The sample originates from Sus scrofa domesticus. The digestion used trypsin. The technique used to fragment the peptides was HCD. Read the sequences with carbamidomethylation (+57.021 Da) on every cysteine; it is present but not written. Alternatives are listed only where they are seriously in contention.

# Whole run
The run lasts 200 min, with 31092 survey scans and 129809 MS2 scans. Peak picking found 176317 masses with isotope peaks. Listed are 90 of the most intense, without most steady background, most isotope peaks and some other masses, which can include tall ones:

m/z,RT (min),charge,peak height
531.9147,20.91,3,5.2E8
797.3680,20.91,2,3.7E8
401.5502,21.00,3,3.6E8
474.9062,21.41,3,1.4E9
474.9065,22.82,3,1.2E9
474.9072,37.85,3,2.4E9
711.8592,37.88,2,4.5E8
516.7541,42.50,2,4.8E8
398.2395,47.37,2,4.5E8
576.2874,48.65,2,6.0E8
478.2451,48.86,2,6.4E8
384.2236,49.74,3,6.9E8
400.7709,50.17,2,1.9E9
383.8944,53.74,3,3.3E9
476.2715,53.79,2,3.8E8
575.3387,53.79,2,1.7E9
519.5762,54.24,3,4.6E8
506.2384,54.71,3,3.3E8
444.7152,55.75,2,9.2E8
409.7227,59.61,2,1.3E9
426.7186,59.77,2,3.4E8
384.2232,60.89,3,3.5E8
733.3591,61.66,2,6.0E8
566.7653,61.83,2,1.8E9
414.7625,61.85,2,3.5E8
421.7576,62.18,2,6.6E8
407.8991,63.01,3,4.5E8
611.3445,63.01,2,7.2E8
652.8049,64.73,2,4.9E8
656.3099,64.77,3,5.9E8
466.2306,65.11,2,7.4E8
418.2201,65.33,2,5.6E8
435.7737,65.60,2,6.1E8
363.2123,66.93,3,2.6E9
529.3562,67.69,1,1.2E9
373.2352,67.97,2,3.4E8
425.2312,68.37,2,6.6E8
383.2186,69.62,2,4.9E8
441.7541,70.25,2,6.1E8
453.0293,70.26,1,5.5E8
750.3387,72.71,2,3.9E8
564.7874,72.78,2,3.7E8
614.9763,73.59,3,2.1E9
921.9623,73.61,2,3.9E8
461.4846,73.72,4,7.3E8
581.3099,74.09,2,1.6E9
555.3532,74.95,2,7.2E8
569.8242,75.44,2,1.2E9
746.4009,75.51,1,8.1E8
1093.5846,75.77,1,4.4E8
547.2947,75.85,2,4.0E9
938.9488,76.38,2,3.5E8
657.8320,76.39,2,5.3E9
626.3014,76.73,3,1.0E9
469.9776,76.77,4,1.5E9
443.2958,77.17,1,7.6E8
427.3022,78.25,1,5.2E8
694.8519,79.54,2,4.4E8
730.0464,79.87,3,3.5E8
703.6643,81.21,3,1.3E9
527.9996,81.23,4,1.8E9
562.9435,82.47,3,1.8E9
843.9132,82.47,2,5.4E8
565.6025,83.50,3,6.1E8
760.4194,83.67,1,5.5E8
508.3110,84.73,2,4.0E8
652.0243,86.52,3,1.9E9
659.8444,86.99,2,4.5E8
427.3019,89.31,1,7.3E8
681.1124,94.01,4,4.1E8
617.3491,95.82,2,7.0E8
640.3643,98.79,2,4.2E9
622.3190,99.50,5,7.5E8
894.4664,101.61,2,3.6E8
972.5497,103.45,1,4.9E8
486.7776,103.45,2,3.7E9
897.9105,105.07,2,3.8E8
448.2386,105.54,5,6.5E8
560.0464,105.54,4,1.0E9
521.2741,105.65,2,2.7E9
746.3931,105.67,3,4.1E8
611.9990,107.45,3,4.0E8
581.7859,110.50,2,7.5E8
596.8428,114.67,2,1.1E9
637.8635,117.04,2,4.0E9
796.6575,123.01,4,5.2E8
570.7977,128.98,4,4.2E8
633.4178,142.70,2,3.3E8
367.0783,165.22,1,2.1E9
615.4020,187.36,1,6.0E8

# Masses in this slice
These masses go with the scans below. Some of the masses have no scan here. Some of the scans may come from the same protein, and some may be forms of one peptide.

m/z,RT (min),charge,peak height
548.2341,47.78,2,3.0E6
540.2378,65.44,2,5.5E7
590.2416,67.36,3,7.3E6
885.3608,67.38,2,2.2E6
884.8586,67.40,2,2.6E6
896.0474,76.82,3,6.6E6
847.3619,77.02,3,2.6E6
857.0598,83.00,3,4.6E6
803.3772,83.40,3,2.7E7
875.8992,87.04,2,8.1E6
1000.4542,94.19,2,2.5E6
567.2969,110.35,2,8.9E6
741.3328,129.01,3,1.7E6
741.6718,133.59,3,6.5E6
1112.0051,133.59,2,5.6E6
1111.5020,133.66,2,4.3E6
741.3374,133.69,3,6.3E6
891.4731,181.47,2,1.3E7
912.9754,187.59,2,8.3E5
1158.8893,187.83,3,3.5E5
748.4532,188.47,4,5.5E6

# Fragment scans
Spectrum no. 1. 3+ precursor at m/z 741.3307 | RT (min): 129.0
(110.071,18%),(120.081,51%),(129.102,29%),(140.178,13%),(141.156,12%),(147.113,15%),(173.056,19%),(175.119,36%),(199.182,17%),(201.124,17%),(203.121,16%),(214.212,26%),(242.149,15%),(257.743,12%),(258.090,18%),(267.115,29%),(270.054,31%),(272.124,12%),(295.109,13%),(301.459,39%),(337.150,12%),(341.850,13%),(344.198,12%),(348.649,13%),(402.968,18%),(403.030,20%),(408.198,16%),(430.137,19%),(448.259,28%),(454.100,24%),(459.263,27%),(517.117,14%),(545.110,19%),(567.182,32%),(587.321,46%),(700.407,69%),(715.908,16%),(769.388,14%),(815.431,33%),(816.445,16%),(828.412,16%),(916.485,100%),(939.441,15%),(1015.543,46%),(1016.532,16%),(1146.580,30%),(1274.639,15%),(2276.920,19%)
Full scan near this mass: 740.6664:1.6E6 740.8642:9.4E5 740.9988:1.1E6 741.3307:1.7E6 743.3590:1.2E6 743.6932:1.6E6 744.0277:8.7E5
Assignments: b2 (173.06), y1 (175.12), b3 (272.12), y4 (459.26), y5 (587.32), y6 (700.41), y7 (815.43), y8 (916.49), y9 (1015.54), y10 (1146.58), y11 (1274.64)
Proposed sequence: GDVCQDCIQMVTDLQNAVR
Chance of being right: 0.90
Protein: Prosaposin (A0A481C6N8)

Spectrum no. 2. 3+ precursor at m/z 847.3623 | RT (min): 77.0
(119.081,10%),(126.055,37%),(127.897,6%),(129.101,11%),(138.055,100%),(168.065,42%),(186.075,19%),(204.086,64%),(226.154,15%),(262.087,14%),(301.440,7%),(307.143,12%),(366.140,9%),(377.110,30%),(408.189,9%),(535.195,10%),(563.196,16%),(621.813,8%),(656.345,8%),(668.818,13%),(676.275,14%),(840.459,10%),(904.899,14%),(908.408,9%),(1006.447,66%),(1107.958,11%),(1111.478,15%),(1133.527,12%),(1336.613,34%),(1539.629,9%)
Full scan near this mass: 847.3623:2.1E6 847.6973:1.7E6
Assignments: y1-H2O (129.10), oxonium HexNAc fragment (138.06), oxonium HexNAc-2H2O (168.07), oxonium HexNAc-H2O (186.08), oxonium HexNAc (204.09), int(PK) (226.15), b2 (262.09), y2 (307.14), oxonium HexHexNAc (366.14), b3 (377.11), y3 (408.19), a4 (535.20), b4 (563.20), b5 (676.28), Y0^2 (904.90), y8 (908.41), Y1^2 (1006.45), y10 (1133.53)
Proposed sequence: TCDWLPKPN(HexNAc2Hex2)MSATCK at M+1
Chance of being right: 0.90
Protein: Prosaposin (A0A481C6N8)

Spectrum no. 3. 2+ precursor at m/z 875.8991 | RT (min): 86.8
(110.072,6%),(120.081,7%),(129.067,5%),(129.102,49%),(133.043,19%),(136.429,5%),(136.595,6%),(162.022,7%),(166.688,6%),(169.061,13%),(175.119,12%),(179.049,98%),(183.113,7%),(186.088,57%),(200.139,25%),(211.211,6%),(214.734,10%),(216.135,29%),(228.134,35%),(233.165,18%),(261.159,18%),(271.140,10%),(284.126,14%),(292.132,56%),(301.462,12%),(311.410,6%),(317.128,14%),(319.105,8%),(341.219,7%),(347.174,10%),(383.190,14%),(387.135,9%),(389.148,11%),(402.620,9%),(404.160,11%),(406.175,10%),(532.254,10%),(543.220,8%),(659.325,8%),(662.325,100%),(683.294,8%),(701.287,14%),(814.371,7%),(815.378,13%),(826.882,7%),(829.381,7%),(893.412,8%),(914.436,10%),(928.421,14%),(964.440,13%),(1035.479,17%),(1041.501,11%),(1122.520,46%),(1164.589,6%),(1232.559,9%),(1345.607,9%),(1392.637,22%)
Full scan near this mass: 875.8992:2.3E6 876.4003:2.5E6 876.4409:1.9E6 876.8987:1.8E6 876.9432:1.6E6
Assignments: immonium C(cam) (133.04), b2-NH3 (169.06), y1 (179.05), b2 (186.09), int(PGE) (284.13), y2 (292.13), b3 (317.13), int(CSA) (319.11), int(LNL) (341.22), int(MSK) (347.17), int(PGEV) (383.19), b4-NH3 (387.14), y3-NH3 (389.15), b4 (404.16), y3 (406.18), b5 (532.25), int(PGEVC) (543.22), y6-H2O (659.33), b8 (815.38), b9 (914.44), b12 (1232.56), b13 (1345.61)
Proposed sequence: GQMSKPGEVCSALNLC
Chance of being right: 0.99
Protein: Prosaposin (A0A481C6N8)

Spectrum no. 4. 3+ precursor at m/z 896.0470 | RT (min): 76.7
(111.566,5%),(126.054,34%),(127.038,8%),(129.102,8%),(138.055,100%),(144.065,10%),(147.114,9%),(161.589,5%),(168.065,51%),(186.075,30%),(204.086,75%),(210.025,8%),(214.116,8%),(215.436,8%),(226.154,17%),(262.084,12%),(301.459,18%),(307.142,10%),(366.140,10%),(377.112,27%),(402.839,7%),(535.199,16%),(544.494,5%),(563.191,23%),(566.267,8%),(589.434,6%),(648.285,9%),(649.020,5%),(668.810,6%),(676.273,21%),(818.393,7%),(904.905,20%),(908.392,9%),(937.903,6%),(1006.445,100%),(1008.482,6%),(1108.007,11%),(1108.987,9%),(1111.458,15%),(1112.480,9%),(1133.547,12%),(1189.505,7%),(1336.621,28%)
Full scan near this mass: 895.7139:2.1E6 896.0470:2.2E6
Assignments: y1-H2O (129.10), oxonium HexNAc fragment (138.06), oxonium HexNAc fragment (144.07), y1 (147.11), oxonium HexNAc-2H2O (168.07), oxonium HexNAc-H2O (186.08), oxonium HexNAc (204.09), int(PK) (226.15), b2 (262.08), y2 (307.14), oxonium HexHexNAc (366.14), b3 (377.11), a4 (535.20), b4 (563.19), y5 (566.27), b5 (676.27), Y0^2 (904.91), y8 (908.39), Y1^2 (1006.45), Y2^2 (1108.01), y10 (1133.55)
Proposed sequence: TCDWLPKPNMSATCK, glycosylated (about 876 Da of glycan, composition uncertain), taking the precursor as the M+1 isotope peak
Chance of being right: 0.90
Protein: Prosaposin (A0A481C6N8)

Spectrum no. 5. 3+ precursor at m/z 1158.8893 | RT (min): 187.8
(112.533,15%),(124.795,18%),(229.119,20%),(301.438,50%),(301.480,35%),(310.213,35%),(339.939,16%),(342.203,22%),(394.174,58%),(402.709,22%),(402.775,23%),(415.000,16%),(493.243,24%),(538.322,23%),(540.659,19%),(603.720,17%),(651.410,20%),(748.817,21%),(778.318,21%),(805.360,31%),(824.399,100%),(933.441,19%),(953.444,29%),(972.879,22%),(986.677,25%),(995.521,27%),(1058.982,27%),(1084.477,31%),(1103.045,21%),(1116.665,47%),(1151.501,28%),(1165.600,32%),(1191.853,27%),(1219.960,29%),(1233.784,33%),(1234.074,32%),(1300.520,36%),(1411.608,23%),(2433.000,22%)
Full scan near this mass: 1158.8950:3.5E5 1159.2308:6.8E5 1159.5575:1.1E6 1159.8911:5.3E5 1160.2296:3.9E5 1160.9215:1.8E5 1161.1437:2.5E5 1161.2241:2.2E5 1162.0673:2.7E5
Assignments: int(PVL) (310.21), int(LVE) (342.20), y3 (394.17), y4 (493.24), int(PVLVE) (538.32), int(PVLVEI) (651.41), b6 (778.32), y7 (824.40), y8 (953.44), y9 (1084.48), b10 (1300.52)
Proposed sequence: QCDQFVTEYEPVLVEILVEVMEPSFVCSK
Chance of being right: 0.90
Protein: Prosaposin (A0A481C6N8)

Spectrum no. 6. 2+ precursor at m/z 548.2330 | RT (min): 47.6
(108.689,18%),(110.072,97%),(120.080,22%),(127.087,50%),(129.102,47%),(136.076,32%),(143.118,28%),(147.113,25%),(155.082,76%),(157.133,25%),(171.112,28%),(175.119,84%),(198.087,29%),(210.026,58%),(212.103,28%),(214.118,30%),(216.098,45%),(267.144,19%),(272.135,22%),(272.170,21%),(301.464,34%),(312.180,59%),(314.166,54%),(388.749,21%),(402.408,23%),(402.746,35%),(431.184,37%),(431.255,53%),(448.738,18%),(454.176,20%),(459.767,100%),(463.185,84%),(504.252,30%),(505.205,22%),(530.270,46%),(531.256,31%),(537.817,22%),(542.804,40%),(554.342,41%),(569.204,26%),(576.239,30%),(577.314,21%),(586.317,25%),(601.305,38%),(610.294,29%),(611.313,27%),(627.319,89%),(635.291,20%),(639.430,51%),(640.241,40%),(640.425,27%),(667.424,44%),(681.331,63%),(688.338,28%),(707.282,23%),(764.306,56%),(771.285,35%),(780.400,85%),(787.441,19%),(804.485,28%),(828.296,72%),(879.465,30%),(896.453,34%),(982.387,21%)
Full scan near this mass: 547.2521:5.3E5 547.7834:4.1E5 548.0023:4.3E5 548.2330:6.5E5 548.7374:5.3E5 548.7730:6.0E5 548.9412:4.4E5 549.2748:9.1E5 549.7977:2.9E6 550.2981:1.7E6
Assignments: y1-H2O (129.10), a2 (143.12), y1 (147.11), b2 (171.11), y8-CH4SO^2 (431.18), y3 (454.18), y8^2 (463.19), y4-CH4SO (505.21), y4 (569.20), y5-CH4SO (576.24), y5 (640.24), y6-CH4SO (707.28), y7-CH4SO (764.31), y6 (771.29), y7 (828.30), y9 (982.39)
Proposed sequence: LGPGMADM(ox)CK
Chance of being right: 0.99
Protein: Prosaposin (A0A481C6N8)

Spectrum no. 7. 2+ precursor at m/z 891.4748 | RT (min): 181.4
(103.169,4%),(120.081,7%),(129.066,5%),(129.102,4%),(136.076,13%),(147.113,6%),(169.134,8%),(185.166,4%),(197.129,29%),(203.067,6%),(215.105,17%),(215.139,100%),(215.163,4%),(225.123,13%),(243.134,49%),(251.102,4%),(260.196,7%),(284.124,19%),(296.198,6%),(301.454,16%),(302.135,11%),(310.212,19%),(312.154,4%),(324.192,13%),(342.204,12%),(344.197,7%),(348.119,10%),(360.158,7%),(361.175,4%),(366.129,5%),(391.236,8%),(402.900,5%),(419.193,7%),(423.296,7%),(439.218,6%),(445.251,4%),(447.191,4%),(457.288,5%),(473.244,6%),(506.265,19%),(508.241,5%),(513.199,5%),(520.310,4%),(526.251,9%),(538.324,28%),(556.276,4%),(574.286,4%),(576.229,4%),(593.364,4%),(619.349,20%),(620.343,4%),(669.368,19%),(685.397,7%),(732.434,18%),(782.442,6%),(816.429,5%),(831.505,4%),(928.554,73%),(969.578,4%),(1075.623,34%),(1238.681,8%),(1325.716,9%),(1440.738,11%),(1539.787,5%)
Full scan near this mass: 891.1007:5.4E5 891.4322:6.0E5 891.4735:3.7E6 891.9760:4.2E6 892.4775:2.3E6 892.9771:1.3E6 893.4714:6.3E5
Assignments: immonium F (120.08), y1-H2O (129.10), immonium Y (136.08), y1 (147.11), int(PV-CO) (169.13), int(PV) (197.13), int(DS) (203.07), int(VD) (215.11), a2 (215.14), b2-H2O (225.12), b2 (243.13), int(SY) (251.10), y2 (260.20), int(VDS-H2O) (284.12), int(VDS) (302.14), int(PVI) (310.21), b3-H2O (324.19), b3 (342.20), int(FPV) (344.20), int(DSY-H2O) (348.12), int(LDM) (360.16), int(DSY) (366.13), y3 (391.24), int(PVIL) (423.30), b4-H2O (439.22), int(ILDM) (473.24), y4 (506.27), int(DSYF) (513.20), b5-H2O (526.25), y9^2 (538.32), y5 (619.35), int(PVILDM) (669.37), y6 (732.43), y7 (831.51), y8 (928.55), y9 (1075.62), y10 (1238.68), y11 (1325.72), y12 (1440.74), y13 (1539.79)
Proposed sequence: EIVDSYFPVILDMIK
Chance of being right: 0.99
Protein: Prosaposin (A0A481C6N8)

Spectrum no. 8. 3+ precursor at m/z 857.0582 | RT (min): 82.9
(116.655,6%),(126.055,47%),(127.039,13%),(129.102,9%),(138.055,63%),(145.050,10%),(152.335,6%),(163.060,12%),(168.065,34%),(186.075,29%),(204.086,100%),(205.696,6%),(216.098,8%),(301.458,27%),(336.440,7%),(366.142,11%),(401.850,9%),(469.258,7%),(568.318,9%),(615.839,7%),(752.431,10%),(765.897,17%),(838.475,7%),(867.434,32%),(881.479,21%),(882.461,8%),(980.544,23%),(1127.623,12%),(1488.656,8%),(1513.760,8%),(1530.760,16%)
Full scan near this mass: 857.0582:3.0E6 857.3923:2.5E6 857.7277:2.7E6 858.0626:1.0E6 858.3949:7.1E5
Assignments: y1-H2O (129.10), oxonium HexNAc fragment (138.06), oxonium HexNAc-2H2O (168.07), oxonium HexNAc-H2O (186.08), oxonium HexNAc (204.09), b2 (216.10), oxonium HexHexNAc (366.14), y4 (469.26), y5 (568.32), y7 (752.43), Y0^2 (765.90), Y1^2 (867.43), y8 (881.48), y9 (980.54), y10 (1127.62)
Proposed sequence: TNSTFVEALVNHAK, glycosylated (about 1038 Da of glycan, composition uncertain)
Chance of being right: 0.90
Protein: Prosaposin (A0A481C6N8)

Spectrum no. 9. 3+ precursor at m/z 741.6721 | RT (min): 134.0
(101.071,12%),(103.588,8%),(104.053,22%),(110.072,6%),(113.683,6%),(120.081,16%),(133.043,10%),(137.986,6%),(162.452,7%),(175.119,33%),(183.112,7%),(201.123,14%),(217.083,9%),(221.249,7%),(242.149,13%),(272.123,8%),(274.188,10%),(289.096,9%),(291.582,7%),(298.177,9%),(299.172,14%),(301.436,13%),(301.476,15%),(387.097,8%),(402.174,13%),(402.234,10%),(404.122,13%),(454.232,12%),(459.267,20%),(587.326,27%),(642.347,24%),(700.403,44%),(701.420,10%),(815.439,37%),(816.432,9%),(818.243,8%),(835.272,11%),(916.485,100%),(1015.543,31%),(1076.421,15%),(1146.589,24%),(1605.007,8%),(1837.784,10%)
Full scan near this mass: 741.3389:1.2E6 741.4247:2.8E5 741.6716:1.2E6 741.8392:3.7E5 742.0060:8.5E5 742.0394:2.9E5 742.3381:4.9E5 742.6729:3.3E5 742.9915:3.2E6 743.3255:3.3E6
Assignments: immonium Q (101.07), immonium M (104.05), immonium C(cam) (133.04), y1 (175.12), int(VT-H2O) (183.11), int(VT) (201.12), int(TD) (217.08), int(IQ) (242.15), b3 (272.12), y2 (274.19), int(CQ) (289.10), int(CQD) (404.12), y4 (459.27), y5 (587.33), y6 (700.40), y7 (815.44), b7-NH3 (818.24), b7 (835.27), y8 (916.49), y9 (1015.54), b9 (1076.42), y10 (1146.59)
Proposed sequence: GDVCQDCIQMVTDLQNAVR at M+1
Chance of being right: 0.99
Protein: Prosaposin (A0A481C6N8)

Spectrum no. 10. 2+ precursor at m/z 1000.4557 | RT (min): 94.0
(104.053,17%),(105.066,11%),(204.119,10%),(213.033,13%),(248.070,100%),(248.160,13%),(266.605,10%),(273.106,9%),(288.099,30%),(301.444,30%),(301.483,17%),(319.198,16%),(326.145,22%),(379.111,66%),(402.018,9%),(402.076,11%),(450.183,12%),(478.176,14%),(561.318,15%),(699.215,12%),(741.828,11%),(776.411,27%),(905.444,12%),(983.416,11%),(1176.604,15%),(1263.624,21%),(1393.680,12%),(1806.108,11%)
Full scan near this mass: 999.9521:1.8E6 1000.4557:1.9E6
Assignments: immonium M (104.05), b2 (248.07), y2 (248.16), y3 (319.20), b3 (379.11), a4 (450.18), b4 (478.18), y5 (561.32), y7 (776.41), y8 (905.44), y11 (1176.60), y12 (1263.62)
Proposed sequence: SCMVEESGTLESQLEATK at M+1
Chance of being right: 0.90

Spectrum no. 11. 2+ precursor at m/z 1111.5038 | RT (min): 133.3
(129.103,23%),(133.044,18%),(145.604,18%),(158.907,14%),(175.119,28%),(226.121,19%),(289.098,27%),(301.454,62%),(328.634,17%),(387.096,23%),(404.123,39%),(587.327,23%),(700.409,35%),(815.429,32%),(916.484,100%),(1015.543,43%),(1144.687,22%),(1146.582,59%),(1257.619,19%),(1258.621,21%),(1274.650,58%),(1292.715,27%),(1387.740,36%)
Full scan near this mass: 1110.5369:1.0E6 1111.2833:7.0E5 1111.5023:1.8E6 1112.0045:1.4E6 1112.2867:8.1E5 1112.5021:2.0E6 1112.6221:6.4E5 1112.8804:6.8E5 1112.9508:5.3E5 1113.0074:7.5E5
The same neutral mass as scan 1, in a different charge state, but 4 min later. The peaks in common include that scan's y1, y5, y6, y7, y8, y9, y10 and y11.
Assignments: immonium C(cam) (133.04), y1 (175.12), int(CQ) (289.10), int(CQD) (404.12), y5 (587.33), y6 (700.41), y7 (815.43), y8 (916.48), y9 (1015.54), y10 (1146.58), y11-NH3 (1257.62), y11-NH3 isotope (1258.62), y11 (1274.65), y12 (1387.74)
Proposed sequence: GDVCQDCIQMVTDLQNAVR
Chance of being right: 0.99
Protein: Prosaposin (A0A481C6N8)

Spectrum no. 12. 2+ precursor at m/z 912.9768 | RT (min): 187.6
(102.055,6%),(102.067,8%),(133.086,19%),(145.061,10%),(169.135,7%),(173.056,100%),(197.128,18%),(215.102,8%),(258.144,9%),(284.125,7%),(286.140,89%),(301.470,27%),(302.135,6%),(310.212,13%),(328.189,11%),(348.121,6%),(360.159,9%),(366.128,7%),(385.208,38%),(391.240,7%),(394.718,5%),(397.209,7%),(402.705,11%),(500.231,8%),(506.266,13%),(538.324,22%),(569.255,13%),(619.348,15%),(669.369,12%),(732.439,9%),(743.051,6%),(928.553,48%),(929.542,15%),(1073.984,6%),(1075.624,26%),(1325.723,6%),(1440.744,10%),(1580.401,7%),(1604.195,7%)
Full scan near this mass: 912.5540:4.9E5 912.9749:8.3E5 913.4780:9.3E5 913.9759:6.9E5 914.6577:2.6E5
Against scan 7, this peptide measures about 43.00 Da heavier. The peaks in common include scan 7's y3, y4, y5, y6, y8, y9, y11 and y12. Moved by the same mass: that scan's b2 to 286.14, b3 to 385.21.
Assignments: immonium E (102.06), a1 (145.06), int(PV-CO) (169.14), b1 (173.06), int(PV) (197.13), int(VD) (215.10), a2 (258.14), int(VDS-H2O) (284.13), b2 (286.14), int(VDS) (302.14), int(PVI) (310.21), int(IVD) (328.19), int(DSY-H2O) (348.12), int(LDM) (360.16), int(DSY) (366.13), b3 (385.21), y3 (391.24), b4 (500.23), y4 (506.27), int(PVILD) (538.32), b5-H2O (569.26), y5 (619.35), int(PVILDM) (669.37), y6 (732.44), y8 (928.55), y9 (1075.62), y11 (1325.72), y12 (1440.74)
Proposed sequence: (carb)-EIVDSYFPVILDMIK
Chance of being right: 0.90
Protein: Prosaposin (A0A481C6N8)

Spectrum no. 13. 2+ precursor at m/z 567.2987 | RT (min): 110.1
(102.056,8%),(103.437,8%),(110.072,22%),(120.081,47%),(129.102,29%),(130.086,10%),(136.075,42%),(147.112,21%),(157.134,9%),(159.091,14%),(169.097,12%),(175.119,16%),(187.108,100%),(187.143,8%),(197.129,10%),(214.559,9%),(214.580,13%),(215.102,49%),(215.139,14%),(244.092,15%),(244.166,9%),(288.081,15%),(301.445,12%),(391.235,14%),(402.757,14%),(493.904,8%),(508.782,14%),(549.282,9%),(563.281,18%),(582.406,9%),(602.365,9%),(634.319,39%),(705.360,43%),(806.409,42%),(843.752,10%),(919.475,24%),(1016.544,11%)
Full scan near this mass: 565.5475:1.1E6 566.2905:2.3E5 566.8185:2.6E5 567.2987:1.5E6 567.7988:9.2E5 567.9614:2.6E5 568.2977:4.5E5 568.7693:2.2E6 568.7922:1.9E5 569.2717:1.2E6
Assignments: y1-H2O (129.10), y1-NH3 (130.09), y1 (147.11), a2 (187.11), int(IT-CO) (187.14), int(IT-H2O) (197.13), b2 (215.10), int(IT) (215.14), int(AGD) (244.09), y3 (391.24), y5 (563.28), y6 (634.32), y7 (705.36), y8 (806.41), y9 (919.48)
Proposed sequence: DVITAAGDMLK
Chance of being right: 0.99
Protein: Prosaposin (A0A481C6N8)

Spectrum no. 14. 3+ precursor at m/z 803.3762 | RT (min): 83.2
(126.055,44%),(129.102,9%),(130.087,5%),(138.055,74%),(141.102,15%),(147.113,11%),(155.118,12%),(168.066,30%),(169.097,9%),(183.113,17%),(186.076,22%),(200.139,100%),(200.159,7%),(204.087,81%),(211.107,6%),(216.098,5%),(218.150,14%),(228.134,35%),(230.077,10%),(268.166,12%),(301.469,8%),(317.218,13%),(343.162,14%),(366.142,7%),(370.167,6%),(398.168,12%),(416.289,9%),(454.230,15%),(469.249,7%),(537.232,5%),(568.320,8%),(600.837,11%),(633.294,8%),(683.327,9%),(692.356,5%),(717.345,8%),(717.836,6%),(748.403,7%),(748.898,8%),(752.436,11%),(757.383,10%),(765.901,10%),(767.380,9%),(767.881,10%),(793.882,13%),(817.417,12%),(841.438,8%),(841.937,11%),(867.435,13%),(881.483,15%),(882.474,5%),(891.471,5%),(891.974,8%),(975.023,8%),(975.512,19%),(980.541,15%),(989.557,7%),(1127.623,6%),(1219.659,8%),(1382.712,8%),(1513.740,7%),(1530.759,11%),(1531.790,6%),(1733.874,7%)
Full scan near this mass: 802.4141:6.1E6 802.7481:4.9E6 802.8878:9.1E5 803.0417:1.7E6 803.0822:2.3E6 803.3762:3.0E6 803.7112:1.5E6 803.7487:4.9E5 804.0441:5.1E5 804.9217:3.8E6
Assignments: y1-H2O (129.10), y1-NH3 (130.09), oxonium HexNAc fragment (138.06), y1 (147.11), oxonium HexNAc-2H2O (168.07), oxonium HexNAc-H2O (186.08), y2-H2O (200.14), oxonium HexNAc (204.09), b2 (216.10), y2 (218.15), oxonium HexHexNAc (366.14), y4 (469.25), y5 (568.32), b6-NH3 (633.29), y7 (752.44), Y0^2 (765.90), Y1^2 (867.44), y8 (881.48), y9 (980.54), y10 (1127.62), Y1 (1733.87)
Proposed sequence: TNSTFVEALVNHAK with an N-glycan of about 876 Da, composition not settled, taking the precursor as the M+1 isotope peak
Chance of being right: 0.90
Protein: Prosaposin (A0A481C6N8)

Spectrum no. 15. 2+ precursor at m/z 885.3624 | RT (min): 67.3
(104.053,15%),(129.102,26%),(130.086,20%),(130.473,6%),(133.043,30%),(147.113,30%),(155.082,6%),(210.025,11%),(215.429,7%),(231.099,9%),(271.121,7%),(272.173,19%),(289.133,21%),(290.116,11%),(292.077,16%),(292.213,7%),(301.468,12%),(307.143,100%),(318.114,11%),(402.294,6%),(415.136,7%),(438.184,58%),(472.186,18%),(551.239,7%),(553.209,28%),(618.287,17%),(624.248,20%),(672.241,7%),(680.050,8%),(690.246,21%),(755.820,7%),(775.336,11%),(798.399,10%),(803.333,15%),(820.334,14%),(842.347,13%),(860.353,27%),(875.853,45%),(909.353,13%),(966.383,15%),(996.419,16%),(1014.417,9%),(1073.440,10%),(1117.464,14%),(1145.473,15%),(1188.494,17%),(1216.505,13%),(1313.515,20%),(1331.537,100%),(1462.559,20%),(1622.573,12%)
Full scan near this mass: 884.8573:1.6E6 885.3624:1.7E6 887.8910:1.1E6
Assignments: immonium M (104.05), y1-H2O (129.10), y1-NH3 (130.09), immonium C(cam) (133.04), y1 (147.11), int(GP) (155.08), a2 (231.10), y2-H2O (289.13), y2-NH3 (290.12), int(MC) (292.08), y2 (307.14), int(MAD) (318.11), y3 (438.18), int(PGMAD) (472.19), y4 (553.21), y11^2 (618.29), y5 (624.25), b5-H2O (672.24), b5 (690.25), y13^2 (755.82), a6 (775.34), b6 (803.33), y14^2 (820.33), b7-H2O (842.35), b7 (860.35), parent-H2O^2 (875.85), y8 (909.35), y9 (966.38), b9-H2O (996.42), b9 (1014.42), b10 (1145.47), b11 (1216.51), b12-H2O (1313.52), b12 (1331.54), b13 (1462.56)
Proposed sequence: EECDRLGPGMADMCK at M+1
Chance of being right: 0.99
Protein: Prosaposin (A0A481C6N8)

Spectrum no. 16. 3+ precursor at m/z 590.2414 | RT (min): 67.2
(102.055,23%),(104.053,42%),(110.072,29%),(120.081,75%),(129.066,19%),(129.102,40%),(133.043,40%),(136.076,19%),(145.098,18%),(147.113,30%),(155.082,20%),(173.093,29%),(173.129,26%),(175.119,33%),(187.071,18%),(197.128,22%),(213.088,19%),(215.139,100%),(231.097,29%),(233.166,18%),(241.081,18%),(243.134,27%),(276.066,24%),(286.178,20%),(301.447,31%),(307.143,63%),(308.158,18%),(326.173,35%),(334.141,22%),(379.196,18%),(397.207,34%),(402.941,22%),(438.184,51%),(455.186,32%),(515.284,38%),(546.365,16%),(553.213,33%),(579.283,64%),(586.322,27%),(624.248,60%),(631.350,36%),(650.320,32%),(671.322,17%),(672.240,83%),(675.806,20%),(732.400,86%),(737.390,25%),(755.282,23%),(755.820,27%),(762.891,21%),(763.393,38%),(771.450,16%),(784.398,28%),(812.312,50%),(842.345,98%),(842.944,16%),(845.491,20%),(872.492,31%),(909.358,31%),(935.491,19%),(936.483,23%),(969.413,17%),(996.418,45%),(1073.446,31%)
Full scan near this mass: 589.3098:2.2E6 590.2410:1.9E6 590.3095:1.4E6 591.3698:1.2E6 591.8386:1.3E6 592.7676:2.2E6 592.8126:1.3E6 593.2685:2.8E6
Assignments: a1 (102.06), immonium M (104.05), y1-H2O (129.10), immonium C(cam) (133.04), y1 (147.11), a2 (231.10), b2-H2O (241.08), y2 (307.14), y3 (438.18), y8^2 (455.19), y4 (553.21), y5 (624.25), b5-H2O (672.24), y12^2 (675.81), y6 (755.28), y13^2 (755.82), y7 (812.31), b7-H2O (842.35), y8 (909.36), b9-H2O (996.42)
Proposed sequence: EECDRLGPGMADMCK
Chance of being right: 0.99
Protein: Prosaposin (A0A481C6N8)

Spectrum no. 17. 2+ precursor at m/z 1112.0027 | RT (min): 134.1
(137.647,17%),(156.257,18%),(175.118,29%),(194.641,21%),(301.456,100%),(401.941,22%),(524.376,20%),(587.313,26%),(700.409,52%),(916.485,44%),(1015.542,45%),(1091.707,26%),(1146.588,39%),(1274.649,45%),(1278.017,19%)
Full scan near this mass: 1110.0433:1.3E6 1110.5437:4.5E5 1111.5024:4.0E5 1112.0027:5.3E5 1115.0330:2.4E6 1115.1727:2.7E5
Assignments: y1 (175.12), y6 (700.41), y8 (916.49), y9 (1015.54), y10 (1146.59), y11 (1274.65)
Proposed sequence: GDVCQDCIQMVTDLQNAVR at M+1
Chance of being right: 0.90
Protein: Prosaposin (A0A481C6N8)

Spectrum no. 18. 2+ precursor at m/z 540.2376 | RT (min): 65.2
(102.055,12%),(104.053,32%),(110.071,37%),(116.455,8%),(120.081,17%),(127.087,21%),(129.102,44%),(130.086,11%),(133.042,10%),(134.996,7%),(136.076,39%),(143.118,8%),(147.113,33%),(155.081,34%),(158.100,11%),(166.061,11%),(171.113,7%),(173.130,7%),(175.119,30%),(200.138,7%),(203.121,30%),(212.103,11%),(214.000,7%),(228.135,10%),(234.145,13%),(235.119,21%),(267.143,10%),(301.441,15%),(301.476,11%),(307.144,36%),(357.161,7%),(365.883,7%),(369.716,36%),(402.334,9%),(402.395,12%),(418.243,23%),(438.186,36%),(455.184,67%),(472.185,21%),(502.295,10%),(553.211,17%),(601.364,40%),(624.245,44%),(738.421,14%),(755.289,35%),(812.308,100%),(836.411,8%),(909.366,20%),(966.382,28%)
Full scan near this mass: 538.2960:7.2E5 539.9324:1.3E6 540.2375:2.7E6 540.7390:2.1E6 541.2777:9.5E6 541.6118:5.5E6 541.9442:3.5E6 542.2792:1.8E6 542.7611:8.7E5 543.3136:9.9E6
Relative to scan 6, the neutral mass is about 15.99 Da lighter. Shared peaks include scan 6's b2 and y1. Shifted by that mass: that scan's y3 to 438.19, y4 to 553.21, y5 to 624.25, y6 to 755.29, y7 to 812.31.
Assignments: immonium M (104.05), int(GP-CO) (127.09), y1-H2O (129.10), y1-NH3 (130.09), immonium C(cam) (133.04), a2 (143.12), y1 (147.11), int(GP) (155.08), b2 (171.11), int(GPG) (212.10), y2 (307.14), int(PGMA) (357.16), y3 (438.19), y8^2 (455.18), int(PGMAD) (472.19), y4 (553.21), y5 (624.25), y6 (755.29), y7 (812.31), y8 (909.37), y9 (966.38)
Proposed sequence: LGPGMADMCK
Chance of being right: 0.99
Protein: Prosaposin (A0A481C6N8)

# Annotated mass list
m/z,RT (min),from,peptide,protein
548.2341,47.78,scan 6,LGPGMADM(ox)CK,Prosaposin (A0A481C6N8)
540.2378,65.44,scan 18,LGPGMADMCK,Prosaposin (A0A481C6N8)
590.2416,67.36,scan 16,EECDRLGPGMADMCK,Prosaposin (A0A481C6N8)
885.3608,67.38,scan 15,EECDRLGPGMADMCK at M+1,Prosaposin (A0A481C6N8)
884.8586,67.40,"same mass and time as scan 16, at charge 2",EECDRLGPGMADMCK,Prosaposin (A0A481C6N8)
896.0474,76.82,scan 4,"TCDWLPKPNMSATCK plus an N-glycan near 876 Da; its composition is open, taking the precursor as the M+1 isotope peak",Prosaposin (A0A481C6N8)
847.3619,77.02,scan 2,TCDWLPKPN(HexNAc2Hex2)MSATCK at M+1,Prosaposin (A0A481C6N8)
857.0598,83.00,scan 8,TNSTFVEALVNHAK plus an N-glycan near 1038 Da; its composition is open,Prosaposin (A0A481C6N8)
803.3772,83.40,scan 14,"TNSTFVEALVNHAK plus an N-glycan near 876 Da; its composition is open, taking the precursor as the M+1 isotope peak",Prosaposin (A0A481C6N8)
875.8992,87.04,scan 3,GQMSKPGEVCSALNLC,Prosaposin (A0A481C6N8)
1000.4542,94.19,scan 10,SCMVEESGTLESQLEATK at M+1,-
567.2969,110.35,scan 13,DVITAAGDMLK,Prosaposin (A0A481C6N8)
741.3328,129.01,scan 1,GDVCQDCIQMVTDLQNAVR,Prosaposin (A0A481C6N8)
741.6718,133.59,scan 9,GDVCQDCIQMVTDLQNAVR at M+1,Prosaposin (A0A481C6N8)
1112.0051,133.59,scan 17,GDVCQDCIQMVTDLQNAVR at M+1,Prosaposin (A0A481C6N8)
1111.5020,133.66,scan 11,GDVCQDCIQMVTDLQNAVR,Prosaposin (A0A481C6N8)
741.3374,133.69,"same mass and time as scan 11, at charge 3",GDVCQDCIQMVTDLQNAVR,Prosaposin (A0A481C6N8)
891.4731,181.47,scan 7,EIVDSYFPVILDMIK,Prosaposin (A0A481C6N8)
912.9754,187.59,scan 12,(carb)-EIVDSYFPVILDMIK,Prosaposin (A0A481C6N8)
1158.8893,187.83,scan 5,QCDQFVTEYEPVLVEILVEVMEPSFVCSK,Prosaposin (A0A481C6N8)
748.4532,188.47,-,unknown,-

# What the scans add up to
- Scans 1, 2, 3, 4, 5, 6, 7, 8, 9, 11, 12, 13, 14, 15, 16, 17 and 18: 9 peptides of Prosaposin (A0A481C6N8). These scans cover residues 68-78, 93-138, 195-242 and 450-478 of its 524 residues.